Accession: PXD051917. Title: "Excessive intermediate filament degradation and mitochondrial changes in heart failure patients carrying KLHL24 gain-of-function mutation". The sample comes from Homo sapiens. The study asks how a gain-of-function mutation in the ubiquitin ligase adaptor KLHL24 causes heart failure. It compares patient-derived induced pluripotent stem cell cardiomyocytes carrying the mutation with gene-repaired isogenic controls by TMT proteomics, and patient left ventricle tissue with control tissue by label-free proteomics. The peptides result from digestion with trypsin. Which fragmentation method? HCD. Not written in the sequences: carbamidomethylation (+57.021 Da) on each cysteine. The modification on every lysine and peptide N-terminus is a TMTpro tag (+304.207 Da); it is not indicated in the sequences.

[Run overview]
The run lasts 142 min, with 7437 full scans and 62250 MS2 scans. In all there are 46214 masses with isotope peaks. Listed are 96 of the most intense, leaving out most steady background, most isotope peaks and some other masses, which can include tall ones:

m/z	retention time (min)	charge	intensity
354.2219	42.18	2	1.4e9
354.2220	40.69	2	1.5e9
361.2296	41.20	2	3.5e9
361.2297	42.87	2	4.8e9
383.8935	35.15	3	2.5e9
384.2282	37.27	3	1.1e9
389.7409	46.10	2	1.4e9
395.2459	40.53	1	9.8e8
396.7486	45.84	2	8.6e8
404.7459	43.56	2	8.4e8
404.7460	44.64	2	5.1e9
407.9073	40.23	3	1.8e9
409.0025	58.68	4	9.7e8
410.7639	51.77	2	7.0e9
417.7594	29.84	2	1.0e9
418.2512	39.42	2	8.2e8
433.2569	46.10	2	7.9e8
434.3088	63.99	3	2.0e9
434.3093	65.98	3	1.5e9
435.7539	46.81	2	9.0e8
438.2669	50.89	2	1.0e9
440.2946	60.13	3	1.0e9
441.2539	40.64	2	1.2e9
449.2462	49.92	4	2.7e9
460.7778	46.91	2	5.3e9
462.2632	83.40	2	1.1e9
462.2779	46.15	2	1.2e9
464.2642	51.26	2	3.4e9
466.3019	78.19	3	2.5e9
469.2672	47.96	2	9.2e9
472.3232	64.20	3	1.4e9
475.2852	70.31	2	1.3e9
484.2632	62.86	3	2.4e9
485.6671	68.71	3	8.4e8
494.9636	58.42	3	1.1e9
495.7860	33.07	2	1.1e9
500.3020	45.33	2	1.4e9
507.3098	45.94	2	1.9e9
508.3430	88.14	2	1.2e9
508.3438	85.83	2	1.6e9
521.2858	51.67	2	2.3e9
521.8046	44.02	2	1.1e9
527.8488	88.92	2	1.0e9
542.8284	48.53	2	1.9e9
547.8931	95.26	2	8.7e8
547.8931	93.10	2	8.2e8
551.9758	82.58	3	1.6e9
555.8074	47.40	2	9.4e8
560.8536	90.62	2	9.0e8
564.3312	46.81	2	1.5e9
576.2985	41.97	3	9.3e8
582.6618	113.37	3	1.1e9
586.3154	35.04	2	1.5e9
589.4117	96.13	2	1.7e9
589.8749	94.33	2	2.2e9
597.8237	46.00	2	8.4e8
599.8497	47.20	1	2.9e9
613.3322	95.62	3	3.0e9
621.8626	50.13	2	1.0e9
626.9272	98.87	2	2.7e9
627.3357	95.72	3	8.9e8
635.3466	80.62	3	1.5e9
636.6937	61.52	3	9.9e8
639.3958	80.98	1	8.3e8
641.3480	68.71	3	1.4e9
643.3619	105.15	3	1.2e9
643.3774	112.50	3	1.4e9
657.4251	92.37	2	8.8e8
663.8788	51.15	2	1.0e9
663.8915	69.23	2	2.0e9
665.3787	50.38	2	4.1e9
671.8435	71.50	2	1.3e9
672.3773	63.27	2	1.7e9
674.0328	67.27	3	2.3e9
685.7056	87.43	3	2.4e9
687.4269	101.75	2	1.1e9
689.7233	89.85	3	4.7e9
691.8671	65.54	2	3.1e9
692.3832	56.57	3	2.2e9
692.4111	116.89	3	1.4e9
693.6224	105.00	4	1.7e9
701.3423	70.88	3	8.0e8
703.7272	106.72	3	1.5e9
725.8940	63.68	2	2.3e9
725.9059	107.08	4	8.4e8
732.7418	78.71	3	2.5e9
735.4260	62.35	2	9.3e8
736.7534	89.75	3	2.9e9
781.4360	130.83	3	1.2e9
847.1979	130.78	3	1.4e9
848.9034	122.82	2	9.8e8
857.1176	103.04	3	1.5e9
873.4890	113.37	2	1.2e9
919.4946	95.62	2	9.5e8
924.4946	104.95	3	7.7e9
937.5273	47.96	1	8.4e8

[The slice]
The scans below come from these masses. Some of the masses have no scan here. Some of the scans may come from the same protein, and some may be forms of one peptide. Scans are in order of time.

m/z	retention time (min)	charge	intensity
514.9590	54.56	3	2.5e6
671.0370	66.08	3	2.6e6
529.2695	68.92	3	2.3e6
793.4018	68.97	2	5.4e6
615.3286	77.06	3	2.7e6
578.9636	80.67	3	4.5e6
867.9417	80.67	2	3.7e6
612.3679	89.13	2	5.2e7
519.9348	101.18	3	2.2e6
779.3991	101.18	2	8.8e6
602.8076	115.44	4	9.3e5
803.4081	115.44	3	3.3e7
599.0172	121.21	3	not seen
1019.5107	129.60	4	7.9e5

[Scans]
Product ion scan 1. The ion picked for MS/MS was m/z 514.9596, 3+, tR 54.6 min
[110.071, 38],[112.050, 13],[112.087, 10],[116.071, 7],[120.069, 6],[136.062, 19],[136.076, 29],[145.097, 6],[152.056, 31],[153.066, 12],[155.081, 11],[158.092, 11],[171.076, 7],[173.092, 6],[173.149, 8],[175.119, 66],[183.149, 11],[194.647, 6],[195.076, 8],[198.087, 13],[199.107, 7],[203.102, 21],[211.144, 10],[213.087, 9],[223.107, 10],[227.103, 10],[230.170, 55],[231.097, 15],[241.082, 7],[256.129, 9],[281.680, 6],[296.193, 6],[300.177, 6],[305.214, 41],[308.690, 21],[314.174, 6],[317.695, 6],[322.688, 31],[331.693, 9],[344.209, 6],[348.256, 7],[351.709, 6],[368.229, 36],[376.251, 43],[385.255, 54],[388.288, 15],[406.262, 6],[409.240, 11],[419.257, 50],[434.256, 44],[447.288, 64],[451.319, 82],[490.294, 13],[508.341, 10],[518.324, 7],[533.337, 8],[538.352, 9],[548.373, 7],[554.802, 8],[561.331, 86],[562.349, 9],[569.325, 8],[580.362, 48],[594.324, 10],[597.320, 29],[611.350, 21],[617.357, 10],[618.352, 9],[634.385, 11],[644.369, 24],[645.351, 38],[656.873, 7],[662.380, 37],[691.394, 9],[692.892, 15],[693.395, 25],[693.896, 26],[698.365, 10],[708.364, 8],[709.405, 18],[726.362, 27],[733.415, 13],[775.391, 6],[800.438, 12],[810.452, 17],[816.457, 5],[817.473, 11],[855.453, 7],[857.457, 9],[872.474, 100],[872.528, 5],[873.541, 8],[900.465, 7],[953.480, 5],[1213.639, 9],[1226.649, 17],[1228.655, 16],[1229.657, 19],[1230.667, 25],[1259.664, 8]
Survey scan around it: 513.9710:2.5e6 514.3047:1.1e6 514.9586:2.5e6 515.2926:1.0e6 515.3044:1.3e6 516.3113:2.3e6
Annotated peaks: [(281.680, "y(2)-18^2"), (305.214, "cleaved tag"), (348.256, "a(1)"), (376.251, "b(1)"), (447.288, "b(2)"), (451.319, "y(1)"), (533.337, "a(3)"), (561.331, "b(3)"), (562.349, "y(2)-18"), (580.362, "y(2)"), (634.385, "a(4)"), (644.369, "b(4)-18"), (645.351, "b(4)-17"), (662.380, "b(4)"), (691.394, "y(3)-18"), (709.405, "y(3)"), (733.415, "b(5)"), (810.452, "y(4)"), (816.457, "b(6)-18")]
Peptide call: AANTATEEK (99%)

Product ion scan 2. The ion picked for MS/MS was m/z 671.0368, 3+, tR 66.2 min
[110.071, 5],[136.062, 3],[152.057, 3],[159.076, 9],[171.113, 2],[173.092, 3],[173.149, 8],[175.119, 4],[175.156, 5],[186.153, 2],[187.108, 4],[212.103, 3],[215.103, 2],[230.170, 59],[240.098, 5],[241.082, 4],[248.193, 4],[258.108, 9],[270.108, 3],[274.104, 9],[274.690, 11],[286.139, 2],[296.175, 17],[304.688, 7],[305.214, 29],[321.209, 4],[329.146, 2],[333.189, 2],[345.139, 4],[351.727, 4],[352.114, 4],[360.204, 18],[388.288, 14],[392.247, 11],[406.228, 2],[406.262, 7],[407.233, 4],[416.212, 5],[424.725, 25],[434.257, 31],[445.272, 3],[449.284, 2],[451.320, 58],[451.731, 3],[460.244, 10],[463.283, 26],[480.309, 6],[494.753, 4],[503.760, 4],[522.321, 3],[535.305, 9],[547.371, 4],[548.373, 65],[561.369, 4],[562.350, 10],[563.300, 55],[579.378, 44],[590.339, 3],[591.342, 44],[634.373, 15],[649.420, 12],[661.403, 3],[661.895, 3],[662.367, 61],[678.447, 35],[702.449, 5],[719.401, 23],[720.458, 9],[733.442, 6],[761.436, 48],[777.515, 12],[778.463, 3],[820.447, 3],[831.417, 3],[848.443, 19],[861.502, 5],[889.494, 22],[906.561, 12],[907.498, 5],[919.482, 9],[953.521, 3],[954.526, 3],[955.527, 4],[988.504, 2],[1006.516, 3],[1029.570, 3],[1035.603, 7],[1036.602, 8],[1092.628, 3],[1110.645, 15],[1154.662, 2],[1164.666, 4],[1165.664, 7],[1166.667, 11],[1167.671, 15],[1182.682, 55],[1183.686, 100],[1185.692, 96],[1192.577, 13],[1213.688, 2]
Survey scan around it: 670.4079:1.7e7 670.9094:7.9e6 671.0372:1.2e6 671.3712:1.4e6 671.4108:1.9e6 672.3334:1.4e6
Annotated peaks: [(274.104, "int SAD"), (274.690, "y(2)^2"), (286.139, "int ADV"), (305.214, "cleaved tag"), (329.146, "int QEA"), (345.139, "int ASAD"), (351.727, "y(4)-18^2"), (392.247, "b(1)"), (445.272, "b(2)-18"), (451.320, "y(1)"), (463.283, "b(2)"), (548.373, "y(2)"), (591.342, "b(3)"), (649.420, "y(3)"), (702.449, "y(4)-18"), (719.401, "b(4)"), (720.458, "y(4)"), (820.447, "a(5)"), (831.417, "b(5)-17"), (848.443, "b(5)"), (919.482, "b(6)"), (988.504, "b(7)-18"), (1006.516, "b(7)"), (1092.628, "y(8)"), (1192.577, "b(9)")]
Peptide call: SAQQEASADVATPK (99%)

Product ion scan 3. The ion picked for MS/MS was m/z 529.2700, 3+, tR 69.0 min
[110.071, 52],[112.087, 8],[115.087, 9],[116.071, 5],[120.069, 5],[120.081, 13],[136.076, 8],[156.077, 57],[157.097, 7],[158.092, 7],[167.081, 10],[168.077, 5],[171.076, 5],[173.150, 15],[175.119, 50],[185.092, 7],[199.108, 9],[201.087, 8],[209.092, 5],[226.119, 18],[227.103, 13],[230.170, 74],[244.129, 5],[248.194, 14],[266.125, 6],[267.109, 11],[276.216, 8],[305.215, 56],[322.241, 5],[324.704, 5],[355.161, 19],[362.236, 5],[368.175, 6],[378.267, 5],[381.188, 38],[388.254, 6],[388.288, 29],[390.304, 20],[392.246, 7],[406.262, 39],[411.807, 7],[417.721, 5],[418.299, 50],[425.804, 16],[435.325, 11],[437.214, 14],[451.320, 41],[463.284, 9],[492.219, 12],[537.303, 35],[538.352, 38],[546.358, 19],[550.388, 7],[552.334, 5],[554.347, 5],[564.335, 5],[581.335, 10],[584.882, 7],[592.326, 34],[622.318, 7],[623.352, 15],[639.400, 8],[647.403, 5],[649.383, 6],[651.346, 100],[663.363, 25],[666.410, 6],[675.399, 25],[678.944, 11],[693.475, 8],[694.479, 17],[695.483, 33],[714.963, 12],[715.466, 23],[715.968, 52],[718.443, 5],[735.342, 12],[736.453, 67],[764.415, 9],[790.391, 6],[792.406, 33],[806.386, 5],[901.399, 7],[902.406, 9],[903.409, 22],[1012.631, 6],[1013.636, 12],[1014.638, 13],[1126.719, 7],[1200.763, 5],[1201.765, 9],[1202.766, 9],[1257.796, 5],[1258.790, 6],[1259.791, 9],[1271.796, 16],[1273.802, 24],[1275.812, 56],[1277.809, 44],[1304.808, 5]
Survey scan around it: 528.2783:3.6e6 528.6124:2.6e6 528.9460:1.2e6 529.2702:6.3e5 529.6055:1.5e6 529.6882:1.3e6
Annotated peaks: [(110.071, "H immonium"), (156.077, "y(1)"), (266.125, "y(2)-18"), (267.109, "y(2)-17"), (305.215, "cleaved tag"), (355.161, "int PEQ"), (368.175, "y(6)^2"), (378.267, "a(1)"), (381.188, "y(3)"), (406.262, "b(1)"), (492.219, "y(4)-17"), (537.303, "b(2)"), (623.352, "a(3)"), (651.346, "b(3)"), (735.342, "y(6)")]
Peptide call: TMNISPEQPQH (99%)

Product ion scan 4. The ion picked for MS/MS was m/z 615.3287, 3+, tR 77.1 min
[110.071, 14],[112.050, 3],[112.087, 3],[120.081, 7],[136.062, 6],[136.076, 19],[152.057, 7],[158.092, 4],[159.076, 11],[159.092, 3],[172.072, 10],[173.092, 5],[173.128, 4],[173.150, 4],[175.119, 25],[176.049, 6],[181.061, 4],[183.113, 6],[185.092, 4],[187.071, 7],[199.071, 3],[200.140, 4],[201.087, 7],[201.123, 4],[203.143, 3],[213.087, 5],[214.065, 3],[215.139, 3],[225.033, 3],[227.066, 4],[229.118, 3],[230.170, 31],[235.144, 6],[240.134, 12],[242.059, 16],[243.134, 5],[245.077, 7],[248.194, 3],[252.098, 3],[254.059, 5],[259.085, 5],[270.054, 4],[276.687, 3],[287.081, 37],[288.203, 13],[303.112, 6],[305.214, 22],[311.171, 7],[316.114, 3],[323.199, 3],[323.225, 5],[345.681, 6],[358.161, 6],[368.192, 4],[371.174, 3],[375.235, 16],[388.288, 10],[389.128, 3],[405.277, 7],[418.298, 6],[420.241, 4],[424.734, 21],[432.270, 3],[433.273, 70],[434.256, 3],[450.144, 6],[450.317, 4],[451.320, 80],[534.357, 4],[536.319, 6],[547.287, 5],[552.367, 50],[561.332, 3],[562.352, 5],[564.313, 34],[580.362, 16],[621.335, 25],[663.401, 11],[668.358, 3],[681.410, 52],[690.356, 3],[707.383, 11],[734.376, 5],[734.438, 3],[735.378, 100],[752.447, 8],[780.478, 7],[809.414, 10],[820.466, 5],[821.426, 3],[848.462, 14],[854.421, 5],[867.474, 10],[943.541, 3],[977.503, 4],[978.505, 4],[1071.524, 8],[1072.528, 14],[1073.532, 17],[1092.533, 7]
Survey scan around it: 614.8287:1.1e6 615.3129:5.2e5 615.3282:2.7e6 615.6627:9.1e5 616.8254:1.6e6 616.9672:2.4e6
Annotated peaks: [(159.076, "int DA-28"), (172.072, "int GN"), (173.092, "int AE-28"), (187.071, "int DA"), (201.087, "int AE"), (215.139, "int LE-28"), (227.066, "int ED-18"), (243.134, "int LE"), (245.077, "int ED"), (276.687, "y(2)^2"), (303.112, "int MGN"), (305.214, "cleaved tag"), (316.114, "int EDA"), (358.161, "int LED"), (405.277, "a(1)"), (433.273, "b(1)"), (451.320, "y(1)"), (534.357, "y(2)-18"), (536.319, "a(2)"), (547.287, "b(2)-17"), (552.367, "y(2)"), (564.313, "b(2)"), (621.335, "b(3)"), (663.401, "y(3)-18"), (681.410, "y(3)"), (707.383, "a(4)"), (734.438, "y(4)-18"), (735.378, "b(4)"), (752.447, "y(4)"), (820.466, "a(5)"), (848.462, "b(5)"), (867.474, "y(5)"), (977.503, "b(6)"), (978.505, "y(6)-18"), (1092.533, "b(7)")]
Peptide call: QMGNLEDAETK (99%)

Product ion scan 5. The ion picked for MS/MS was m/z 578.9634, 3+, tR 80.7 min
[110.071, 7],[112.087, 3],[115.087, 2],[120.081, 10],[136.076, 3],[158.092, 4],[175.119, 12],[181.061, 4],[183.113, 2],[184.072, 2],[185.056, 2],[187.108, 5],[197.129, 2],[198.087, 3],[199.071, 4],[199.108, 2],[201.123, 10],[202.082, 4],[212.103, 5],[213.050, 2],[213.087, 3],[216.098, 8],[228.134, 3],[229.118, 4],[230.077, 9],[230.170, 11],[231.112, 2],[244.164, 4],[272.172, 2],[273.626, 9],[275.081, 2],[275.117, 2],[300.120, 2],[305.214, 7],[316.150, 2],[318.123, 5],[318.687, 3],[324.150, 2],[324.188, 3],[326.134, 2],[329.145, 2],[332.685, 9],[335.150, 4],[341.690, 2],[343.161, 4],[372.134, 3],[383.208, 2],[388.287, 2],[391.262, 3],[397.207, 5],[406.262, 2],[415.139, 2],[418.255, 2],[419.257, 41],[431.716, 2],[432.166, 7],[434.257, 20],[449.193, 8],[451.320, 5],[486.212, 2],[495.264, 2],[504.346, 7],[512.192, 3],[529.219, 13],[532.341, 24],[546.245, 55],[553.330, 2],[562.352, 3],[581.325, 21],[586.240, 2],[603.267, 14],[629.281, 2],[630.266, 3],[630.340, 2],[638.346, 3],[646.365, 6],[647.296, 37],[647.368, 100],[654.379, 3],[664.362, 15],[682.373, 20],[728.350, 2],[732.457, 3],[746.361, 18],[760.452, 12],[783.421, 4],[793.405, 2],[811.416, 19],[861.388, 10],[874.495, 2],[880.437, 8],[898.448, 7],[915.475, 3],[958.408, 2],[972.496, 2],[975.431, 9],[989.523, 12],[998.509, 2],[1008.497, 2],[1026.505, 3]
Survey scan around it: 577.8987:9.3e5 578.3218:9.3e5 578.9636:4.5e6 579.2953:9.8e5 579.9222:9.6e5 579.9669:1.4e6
Annotated peaks: [(112.087, "R-17 immonium"), (158.092, "y(1)-17"), (175.119, "y(1)"), (183.113, "int VT-18"), (199.108, "int TP"), (201.123, "int VT"), (202.082, "int ND-28"), (212.103, "int PN"), (228.134, "int IN"), (229.118, "int ID"), (230.077, "int ND"), (273.626, "y(4)^2"), (275.081, "int NC"), (305.214, "cleaved tag"), (316.150, "int DVT"), (318.123, "y(2)-17"), (324.150, "y(5)^2"), (329.145, "int NDV"), (335.150, "y(2)"), (343.161, "int DIN"), (372.134, "int PNC"), (391.262, "a(1)"), (419.257, "b(1)"), (432.166, "y(3)-17"), (449.193, "y(3)"), (504.346, "a(2)"), (529.219, "y(4)-17"), (532.341, "b(2)"), (546.245, "y(4)"), (629.281, "y(5)-18"), (630.266, "y(5)-17"), (630.340, "b(3)-17"), (647.296, "y(5)"), (647.368, "b(3)"), (728.350, "y(6)-18"), (732.457, "a(4)"), (746.361, "y(6)"), (760.452, "b(4)"), (861.388, "y(7)"), (874.495, "b(5)"), (958.408, "y(8)-17"), (972.496, "b(6)-17"), (975.431, "y(8)"), (989.523, "b(6)")]
Peptide call: NIDINDVTPNCR (99%)

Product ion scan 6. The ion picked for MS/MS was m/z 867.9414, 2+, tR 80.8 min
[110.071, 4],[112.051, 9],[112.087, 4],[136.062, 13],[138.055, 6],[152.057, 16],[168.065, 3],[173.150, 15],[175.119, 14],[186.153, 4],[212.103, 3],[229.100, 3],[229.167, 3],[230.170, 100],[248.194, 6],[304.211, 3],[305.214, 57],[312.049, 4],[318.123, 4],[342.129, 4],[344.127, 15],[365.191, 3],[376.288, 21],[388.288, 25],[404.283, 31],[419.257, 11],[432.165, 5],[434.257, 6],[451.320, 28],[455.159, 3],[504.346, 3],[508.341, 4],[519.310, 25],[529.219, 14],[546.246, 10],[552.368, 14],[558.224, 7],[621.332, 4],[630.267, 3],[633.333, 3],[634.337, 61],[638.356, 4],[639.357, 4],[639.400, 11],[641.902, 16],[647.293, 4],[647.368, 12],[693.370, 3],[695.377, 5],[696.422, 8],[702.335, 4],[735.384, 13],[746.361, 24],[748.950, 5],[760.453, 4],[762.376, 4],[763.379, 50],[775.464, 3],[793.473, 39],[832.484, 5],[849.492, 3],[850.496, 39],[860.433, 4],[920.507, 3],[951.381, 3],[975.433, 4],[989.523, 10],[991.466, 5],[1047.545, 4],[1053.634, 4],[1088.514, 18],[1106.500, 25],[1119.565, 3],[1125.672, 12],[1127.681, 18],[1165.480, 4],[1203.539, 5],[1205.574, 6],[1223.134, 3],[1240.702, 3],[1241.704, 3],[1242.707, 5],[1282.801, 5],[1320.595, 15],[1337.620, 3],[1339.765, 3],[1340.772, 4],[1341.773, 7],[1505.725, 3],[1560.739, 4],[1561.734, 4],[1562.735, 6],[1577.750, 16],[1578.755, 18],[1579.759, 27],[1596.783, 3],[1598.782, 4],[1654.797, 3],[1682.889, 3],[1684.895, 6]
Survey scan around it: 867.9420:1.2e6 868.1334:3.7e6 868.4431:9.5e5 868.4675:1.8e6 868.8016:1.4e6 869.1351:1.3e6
Same neutral mass as scan 5, in a different charge state and at about the same time. Shared peaks include that scan's b(3), b(4), b(6), y(1), y(4), y(5), y(6) and y(8).
Annotated peaks: [(112.087, "R-17 immonium"), (175.119, "y(1)"), (305.214, "cleaved tag"), (318.123, "y(2)-17"), (419.257, "b(1)"), (432.165, "y(3)-17"), (504.346, "a(2)"), (529.219, "y(4)-17"), (546.246, "y(4)"), (630.267, "y(5)-17"), (647.293, "y(5)"), (647.368, "b(3)"), (746.361, "y(6)"), (760.453, "b(4)"), (975.433, "y(8)"), (989.523, "b(6)"), (1088.514, "y(9)"), (1203.539, "y(10)")]
Peptide call: NIDINDVTPNCR (90%)
Further peaks fit a co-eluting peptide: VDDEPMDVDKGPGSTK [z=3] - y(1) 451.320, b(2) 519.310, y(2) 552.368, b(3) 634.337, y(3) 639.400, y(4) 696.422, b(4) 763.379, y(5) 793.473, y(6) 850.496, b(5) 860.433, b(6) 991.466, b(7) 1106.500, b(8) 1205.574, y(7) 1282.801, b(9) 1320.595

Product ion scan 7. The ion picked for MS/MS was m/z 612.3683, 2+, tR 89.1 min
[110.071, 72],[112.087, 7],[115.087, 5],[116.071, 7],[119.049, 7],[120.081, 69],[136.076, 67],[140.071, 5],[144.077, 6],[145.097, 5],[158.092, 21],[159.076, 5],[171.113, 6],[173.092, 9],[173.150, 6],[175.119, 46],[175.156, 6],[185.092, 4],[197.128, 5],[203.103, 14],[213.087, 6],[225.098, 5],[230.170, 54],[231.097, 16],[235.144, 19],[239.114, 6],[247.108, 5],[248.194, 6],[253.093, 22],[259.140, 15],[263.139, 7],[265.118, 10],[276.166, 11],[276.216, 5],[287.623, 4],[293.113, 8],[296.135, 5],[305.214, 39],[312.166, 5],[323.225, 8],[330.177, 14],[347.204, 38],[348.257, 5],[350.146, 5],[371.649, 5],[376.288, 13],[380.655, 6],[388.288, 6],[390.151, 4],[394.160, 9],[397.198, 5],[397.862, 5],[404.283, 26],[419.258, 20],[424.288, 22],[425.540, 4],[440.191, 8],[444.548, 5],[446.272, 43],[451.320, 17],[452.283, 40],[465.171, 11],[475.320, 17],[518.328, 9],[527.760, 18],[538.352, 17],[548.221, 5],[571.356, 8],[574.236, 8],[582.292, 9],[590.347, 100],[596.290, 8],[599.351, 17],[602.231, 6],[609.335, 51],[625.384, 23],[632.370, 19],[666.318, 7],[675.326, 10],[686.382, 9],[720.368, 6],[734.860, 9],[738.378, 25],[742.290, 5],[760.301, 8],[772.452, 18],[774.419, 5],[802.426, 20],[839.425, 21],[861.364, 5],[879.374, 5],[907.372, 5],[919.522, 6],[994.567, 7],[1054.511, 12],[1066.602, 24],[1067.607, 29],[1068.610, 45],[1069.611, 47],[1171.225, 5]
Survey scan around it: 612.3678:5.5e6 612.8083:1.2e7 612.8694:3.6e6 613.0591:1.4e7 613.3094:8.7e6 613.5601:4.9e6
Annotated peaks: no assignments
Peptide call: no reliable match
Some peaks fit a peptide that may have been co-isolated: VADPDHDHTGFLTEYVATR [z=4] - y(1) 175.119, y(2) 276.166, y(3) 347.204, y(4) 446.272, b(2) 475.320, b(3) 590.347, y(5) 609.335, y(6) 738.378, b(5) 802.426, y(7) 839.425, b(7) 1054.511

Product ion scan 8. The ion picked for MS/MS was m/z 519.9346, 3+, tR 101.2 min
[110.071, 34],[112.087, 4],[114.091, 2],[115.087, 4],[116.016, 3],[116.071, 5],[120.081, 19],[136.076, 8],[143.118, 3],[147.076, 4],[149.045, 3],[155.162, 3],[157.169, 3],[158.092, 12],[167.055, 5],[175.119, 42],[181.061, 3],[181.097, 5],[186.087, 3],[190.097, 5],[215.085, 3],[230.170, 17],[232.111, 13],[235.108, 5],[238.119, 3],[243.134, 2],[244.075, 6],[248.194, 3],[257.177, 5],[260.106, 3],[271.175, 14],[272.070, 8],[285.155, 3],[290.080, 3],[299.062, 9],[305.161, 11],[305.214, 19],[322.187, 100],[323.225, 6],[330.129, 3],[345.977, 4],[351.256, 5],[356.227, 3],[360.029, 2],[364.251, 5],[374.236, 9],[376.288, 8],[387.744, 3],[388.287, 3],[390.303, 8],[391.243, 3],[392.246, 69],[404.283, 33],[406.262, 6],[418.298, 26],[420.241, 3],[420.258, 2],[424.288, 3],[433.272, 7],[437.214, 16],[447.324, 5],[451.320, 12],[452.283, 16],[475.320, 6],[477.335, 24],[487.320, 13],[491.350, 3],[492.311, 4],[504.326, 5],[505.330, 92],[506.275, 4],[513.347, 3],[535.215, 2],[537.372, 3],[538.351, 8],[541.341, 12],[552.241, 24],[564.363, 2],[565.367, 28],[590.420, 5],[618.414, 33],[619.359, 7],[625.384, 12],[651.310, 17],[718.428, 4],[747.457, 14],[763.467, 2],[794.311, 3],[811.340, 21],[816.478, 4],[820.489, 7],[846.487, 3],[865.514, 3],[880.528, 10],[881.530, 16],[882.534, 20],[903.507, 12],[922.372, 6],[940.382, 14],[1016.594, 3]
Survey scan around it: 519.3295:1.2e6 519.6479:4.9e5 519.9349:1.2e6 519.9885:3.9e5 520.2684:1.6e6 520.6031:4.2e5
Annotated peaks: [(112.087, "R-17 immonium"), (120.081, "F immonium"), (158.092, "y(1)-17"), (175.119, "y(1)"), (232.111, "int CV-28"), (243.134, "int IE"), (260.106, "int CV"), (272.070, "int EC-18"), (290.080, "int EC"), (305.161, "y(2)-17"), (305.214, "cleaved tag"), (322.187, "y(2)"), (330.129, "int VDD"), (364.251, "a(1)"), (392.246, "b(1)"), (437.214, "y(3)"), (477.335, "a(2)"), (487.320, "b(2)-18"), (505.330, "b(2)"), (535.215, "y(4)-17"), (552.241, "y(4)"), (590.420, "a(3)"), (618.414, "b(3)"), (651.310, "y(5)"), (747.457, "b(4)"), (794.311, "y(6)-17"), (811.340, "y(6)"), (922.372, "y(7)-18"), (940.382, "y(7)")]
Peptide call: SIIECVDDFR (99%)

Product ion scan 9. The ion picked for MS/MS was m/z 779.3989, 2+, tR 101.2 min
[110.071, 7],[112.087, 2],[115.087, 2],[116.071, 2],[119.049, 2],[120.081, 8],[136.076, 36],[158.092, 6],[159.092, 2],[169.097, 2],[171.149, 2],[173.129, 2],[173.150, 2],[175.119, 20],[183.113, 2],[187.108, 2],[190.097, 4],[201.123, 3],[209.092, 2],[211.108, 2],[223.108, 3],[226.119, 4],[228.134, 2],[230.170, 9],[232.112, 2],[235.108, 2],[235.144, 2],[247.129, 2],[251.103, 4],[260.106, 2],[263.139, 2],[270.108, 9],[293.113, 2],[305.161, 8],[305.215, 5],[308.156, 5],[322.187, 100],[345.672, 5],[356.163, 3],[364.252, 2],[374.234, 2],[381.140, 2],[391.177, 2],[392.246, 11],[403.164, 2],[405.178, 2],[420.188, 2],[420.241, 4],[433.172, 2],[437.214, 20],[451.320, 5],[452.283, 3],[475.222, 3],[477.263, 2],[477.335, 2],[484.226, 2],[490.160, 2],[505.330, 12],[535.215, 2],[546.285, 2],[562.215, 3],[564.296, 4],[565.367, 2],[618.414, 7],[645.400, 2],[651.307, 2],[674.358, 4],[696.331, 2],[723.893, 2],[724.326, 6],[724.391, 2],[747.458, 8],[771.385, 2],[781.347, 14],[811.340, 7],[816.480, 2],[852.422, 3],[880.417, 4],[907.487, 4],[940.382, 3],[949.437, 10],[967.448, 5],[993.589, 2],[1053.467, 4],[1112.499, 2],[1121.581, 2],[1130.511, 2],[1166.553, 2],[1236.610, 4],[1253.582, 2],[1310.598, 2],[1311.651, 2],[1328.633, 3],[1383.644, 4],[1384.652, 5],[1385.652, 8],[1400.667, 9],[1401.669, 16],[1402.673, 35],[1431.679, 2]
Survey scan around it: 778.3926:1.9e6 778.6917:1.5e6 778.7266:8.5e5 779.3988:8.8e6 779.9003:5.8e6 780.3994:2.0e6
Same neutral mass as scan 8, at another charge and at about the same time. The peaks in common include scan 8's b(3), b(4), y(1), y(2), y(3), y(5), y(6) and y(7).
Annotated peaks: [(112.087, "R-17 immonium"), (120.081, "F immonium"), (158.092, "y(1)-17"), (175.119, "y(1)"), (232.112, "int CV-28"), (260.106, "int CV"), (305.161, "y(2)-17"), (305.215, "cleaved tag"), (322.187, "y(2)"), (364.252, "a(1)"), (392.246, "b(1)"), (403.164, "int IEC"), (420.188, "y(3)-17"), (437.214, "y(3)"), (477.335, "a(2)"), (490.160, "int CVDD"), (505.330, "b(2)"), (535.215, "y(4)-17"), (618.414, "b(3)"), (651.307, "y(5)"), (747.458, "b(4)"), (811.340, "y(6)"), (907.487, "b(5)"), (940.382, "y(7)"), (1053.467, "y(8)"), (1121.581, "b(7)"), (1166.553, "y(9)"), (1236.610, "b(8)")]
Peptide call: SIIECVDDFR (99%)

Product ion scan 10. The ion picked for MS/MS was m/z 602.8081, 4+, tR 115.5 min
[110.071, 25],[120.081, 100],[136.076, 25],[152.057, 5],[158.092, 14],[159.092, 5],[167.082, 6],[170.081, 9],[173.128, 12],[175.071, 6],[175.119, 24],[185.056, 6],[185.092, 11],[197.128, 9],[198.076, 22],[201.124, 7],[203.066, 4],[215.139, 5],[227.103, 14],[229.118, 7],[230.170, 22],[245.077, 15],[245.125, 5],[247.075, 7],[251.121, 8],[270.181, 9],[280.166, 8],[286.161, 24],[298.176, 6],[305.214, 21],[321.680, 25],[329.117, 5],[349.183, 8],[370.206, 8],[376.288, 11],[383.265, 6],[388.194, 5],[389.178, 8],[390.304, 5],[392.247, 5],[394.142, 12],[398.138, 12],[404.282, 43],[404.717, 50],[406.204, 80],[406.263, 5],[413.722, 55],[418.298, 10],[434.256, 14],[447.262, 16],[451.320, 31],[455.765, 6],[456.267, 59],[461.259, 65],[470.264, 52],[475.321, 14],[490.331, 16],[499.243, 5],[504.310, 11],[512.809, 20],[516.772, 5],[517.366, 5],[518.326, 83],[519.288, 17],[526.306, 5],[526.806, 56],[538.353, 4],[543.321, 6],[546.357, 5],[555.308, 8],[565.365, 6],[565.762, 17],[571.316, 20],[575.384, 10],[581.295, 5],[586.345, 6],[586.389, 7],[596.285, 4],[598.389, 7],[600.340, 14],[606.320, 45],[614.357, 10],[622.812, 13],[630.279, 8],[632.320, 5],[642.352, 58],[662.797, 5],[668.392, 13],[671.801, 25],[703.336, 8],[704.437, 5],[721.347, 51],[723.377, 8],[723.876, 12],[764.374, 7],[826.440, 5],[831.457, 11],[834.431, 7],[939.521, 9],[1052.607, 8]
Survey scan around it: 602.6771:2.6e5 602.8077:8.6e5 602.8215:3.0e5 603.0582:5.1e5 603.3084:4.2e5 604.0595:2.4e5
Annotated peaks: [(110.071, "H immonium"), (120.081, "F immonium"), (158.092, "y(1)-17"), (167.082, "int PS-18"), (173.128, "int SI-28"), (175.071, "int SS"), (175.119, "y(1)"), (185.056, "int DS-18"), (185.092, "int PS"), (201.124, "int SI"), (203.066, "int DS"), (229.118, "int ID"), (245.077, "int DE"), (245.125, "y(2)-17"), (247.075, "int MD"), (280.166, "int PSI-18"), (286.161, "b(2)^2"), (298.176, "int PSI"), (305.214, "cleaved tag"), (321.680, "b(3)^2"), (349.183, "y(3)"), (370.206, "b(4)^2"), (388.194, "y(4)-18"), (389.178, "y(4)-17"), (394.142, "int FMD"), (404.717, "b(5)-18^2"), (406.204, "y(4)"), (406.263, "a(1)"), (413.722, "b(5)^2"), (434.256, "b(1)"), (461.259, "b(6)-18^2"), (470.264, "b(6)^2"), (519.288, "y(5)"), (526.806, "b(7)^2"), (543.321, "a(2)"), (571.316, "b(2)"), (600.340, "b(8)^2"), (606.320, "y(6)"), (614.357, "a(3)"), (642.352, "b(3)"), (703.336, "y(7)-18"), (721.347, "y(7)"), (723.377, "b(10)^2"), (723.876, "b(10)^2 13C"), (826.440, "b(5)"), (834.431, "y(8)"), (939.521, "b(6)"), (1052.607, "b(7)")]
Peptide call: EHAPSIIFMDEIDSIGSSR (99%)

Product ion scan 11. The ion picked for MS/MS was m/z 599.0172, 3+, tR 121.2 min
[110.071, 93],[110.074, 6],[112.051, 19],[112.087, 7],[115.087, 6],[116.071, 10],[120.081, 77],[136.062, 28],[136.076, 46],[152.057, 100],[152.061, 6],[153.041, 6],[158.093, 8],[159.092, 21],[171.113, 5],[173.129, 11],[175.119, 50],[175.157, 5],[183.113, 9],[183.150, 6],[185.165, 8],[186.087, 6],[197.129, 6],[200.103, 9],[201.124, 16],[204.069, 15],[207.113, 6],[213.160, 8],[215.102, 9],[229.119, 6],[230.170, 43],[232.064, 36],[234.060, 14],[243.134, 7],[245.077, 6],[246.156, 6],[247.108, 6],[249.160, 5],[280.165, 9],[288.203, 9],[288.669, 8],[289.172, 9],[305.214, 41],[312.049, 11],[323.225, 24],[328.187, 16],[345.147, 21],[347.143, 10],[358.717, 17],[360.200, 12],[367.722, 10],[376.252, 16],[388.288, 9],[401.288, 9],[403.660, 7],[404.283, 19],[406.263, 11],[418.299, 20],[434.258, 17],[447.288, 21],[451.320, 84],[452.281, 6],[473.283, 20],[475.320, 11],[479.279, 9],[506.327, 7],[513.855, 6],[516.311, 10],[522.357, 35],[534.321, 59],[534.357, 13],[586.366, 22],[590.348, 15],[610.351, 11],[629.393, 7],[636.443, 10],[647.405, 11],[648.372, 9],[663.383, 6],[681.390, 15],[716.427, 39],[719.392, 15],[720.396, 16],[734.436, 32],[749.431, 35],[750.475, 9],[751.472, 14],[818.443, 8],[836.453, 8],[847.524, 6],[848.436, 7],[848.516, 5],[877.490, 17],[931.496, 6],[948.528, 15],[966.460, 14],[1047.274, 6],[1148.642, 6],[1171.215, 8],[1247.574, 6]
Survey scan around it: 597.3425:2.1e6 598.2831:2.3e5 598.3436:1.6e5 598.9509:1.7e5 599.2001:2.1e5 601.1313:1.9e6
Annotated peaks: [(112.087, "R-17 immonium"), (136.076, "Y immonium"), (158.093, "y(1)-17"), (175.119, "y(1)"), (246.156, "y(2)"), (305.214, "cleaved tag"), (360.200, "y(3)"), (376.252, "b(1)"), (447.288, "b(2)"), (473.283, "y(4)"), (506.327, "a(3)"), (516.311, "b(3)-18"), (534.321, "b(3)"), (586.366, "y(5)"), (629.393, "b(4)-18"), (647.405, "b(4)"), (716.427, "b(5)-18"), (734.436, "b(5)"), (749.431, "y(6)"), (847.524, "b(6)"), (877.490, "y(7)"), (931.496, "y(8)-17"), (948.528, "y(8)"), (1148.642, "y(10)")]
Peptide call: AASISLAQYLINAR (99%)

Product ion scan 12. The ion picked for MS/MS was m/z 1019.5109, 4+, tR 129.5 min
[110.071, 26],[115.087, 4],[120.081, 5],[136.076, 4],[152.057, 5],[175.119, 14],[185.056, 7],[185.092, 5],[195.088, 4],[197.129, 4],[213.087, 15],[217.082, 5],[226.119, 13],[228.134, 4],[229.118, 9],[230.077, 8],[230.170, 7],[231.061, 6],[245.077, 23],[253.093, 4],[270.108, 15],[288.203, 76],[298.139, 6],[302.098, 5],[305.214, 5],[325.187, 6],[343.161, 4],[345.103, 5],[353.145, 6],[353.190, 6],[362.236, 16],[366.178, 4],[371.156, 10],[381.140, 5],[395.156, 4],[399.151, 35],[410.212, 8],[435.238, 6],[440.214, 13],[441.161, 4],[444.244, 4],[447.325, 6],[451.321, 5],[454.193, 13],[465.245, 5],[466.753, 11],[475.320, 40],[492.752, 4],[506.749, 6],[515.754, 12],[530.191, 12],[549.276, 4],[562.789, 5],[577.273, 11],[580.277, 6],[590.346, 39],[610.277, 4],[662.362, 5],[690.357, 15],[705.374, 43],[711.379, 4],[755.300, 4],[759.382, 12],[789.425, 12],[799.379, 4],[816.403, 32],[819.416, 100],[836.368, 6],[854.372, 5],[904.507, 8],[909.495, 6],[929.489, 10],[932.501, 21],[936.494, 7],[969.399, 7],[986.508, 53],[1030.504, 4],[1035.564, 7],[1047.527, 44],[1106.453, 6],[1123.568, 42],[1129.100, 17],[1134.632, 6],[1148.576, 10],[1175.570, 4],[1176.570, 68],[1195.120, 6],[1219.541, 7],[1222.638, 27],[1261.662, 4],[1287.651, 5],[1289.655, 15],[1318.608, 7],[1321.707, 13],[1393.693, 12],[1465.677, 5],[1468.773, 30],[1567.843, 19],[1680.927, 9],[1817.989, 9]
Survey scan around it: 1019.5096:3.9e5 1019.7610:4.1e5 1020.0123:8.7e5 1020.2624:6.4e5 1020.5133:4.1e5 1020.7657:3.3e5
Annotated peaks: [(110.071, "H immonium"), (120.081, "F immonium"), (175.119, "y(1)"), (185.092, "int PD-28"), (195.088, "int HG"), (197.129, "int PV"), (213.087, "int PD"), (217.082, "int DE-28"), (226.119, "int PQ"), (228.134, "int NL"), (229.118, "int ID"), (230.077, "int DN"), (231.061, "int DD"), (245.077, "int DE"), (253.093, "int DH"), (270.108, "int PDG"), (288.203, "y(2)"), (302.098, "int DGE"), (305.214, "cleaved tag"), (325.187, "int PQV"), (343.161, "int DNL"), (345.103, "int DDN"), (362.236, "b(1)"), (366.178, "int DHL"), (399.151, "int PDGE"), (440.214, "int PQVD"), (447.325, "a(2)"), (465.245, "y(8)^2"), (475.320, "b(2)"), (530.191, "int PDGEM"), (577.273, "int PQVDH"), (590.346, "b(3)"), (690.357, "int PQVDHL"), (705.374, "b(4)"), (759.382, "y(6)"), (799.379, "y(7)-17"), (816.403, "y(7)"), (819.416, "b(5)"), (904.507, "a(6)"), (909.495, "y(16)^2"), (929.489, "y(8)"), (932.501, "b(6)"), (986.508, "y(9)"), (1030.504, "b(25)^3"), (1047.527, "b(7)"), (1123.568, "y(10)"), (1129.100, "y(20)^2"), (1148.576, "a(8)"), (1176.570, "b(8)"), (1222.638, "y(11)"), (1261.662, "a(9)"), (1287.651, "y(23)^2"), (1289.655, "b(9)"), (1321.707, "y(12)"), (1393.693, "y(25)^2"), (1468.773, "y(13)"), (1567.843, "y(14)"), (1680.927, "y(15)"), (1817.989, "y(16)")]
Peptide call: GIDDNLDEIPDGEMPQVDHLVFVVHGIGPVCDLR (99%)

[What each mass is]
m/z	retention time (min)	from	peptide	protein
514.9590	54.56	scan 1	AANTATEEK	AHCTF1
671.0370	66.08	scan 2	SAQQEASADVATPK	AHCTF1
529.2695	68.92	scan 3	TMNISPEQPQH	SEC23IP
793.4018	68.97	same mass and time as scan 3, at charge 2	TMNISPEQPQH	SEC23IP
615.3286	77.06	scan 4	QMGNLEDAETK	AHCTF1
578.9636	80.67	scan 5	NIDINDVTPNCR	PSMC5
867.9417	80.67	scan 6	NIDINDVTPNCR	PSMC5
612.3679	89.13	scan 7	unknown	-
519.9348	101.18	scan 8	SIIECVDDFR	SEC23IP
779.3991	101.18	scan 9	SIIECVDDFR	SEC23IP
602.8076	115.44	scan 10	EHAPSIIFMDEIDSIGSSR	PSMC5
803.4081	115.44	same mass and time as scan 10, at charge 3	EHAPSIIFMDEIDSIGSSR	PSMC5
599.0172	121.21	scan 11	AASISLAQYLINAR	PCBP1
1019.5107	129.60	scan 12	GIDDNLDEIPDGEMPQVDHLVFVVHGIGPVCDLR	SEC23IP

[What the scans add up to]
- Scans 1, 2 and 4: 3 peptides of Protein ELYS (AHCTF1, Q8WYP5). These scans cover residues 1376-1386, 1617-1625 and 1753-1766 of its 2266 residues.
- Scans 3, 8, 9 and 12: 3 peptides of SEC23-interacting protein (SEC23IP, Q9Y6Y8). These scans cover residues 427-460, 463-472 and 990-1000 of its 1000 residues.
- Scans 5, 6 and 10: 2 peptides of 26S proteasome regulatory subunit 8 (PSMC5, P62195). These scans cover residues 102-113 and 240-258 of its 406 residues.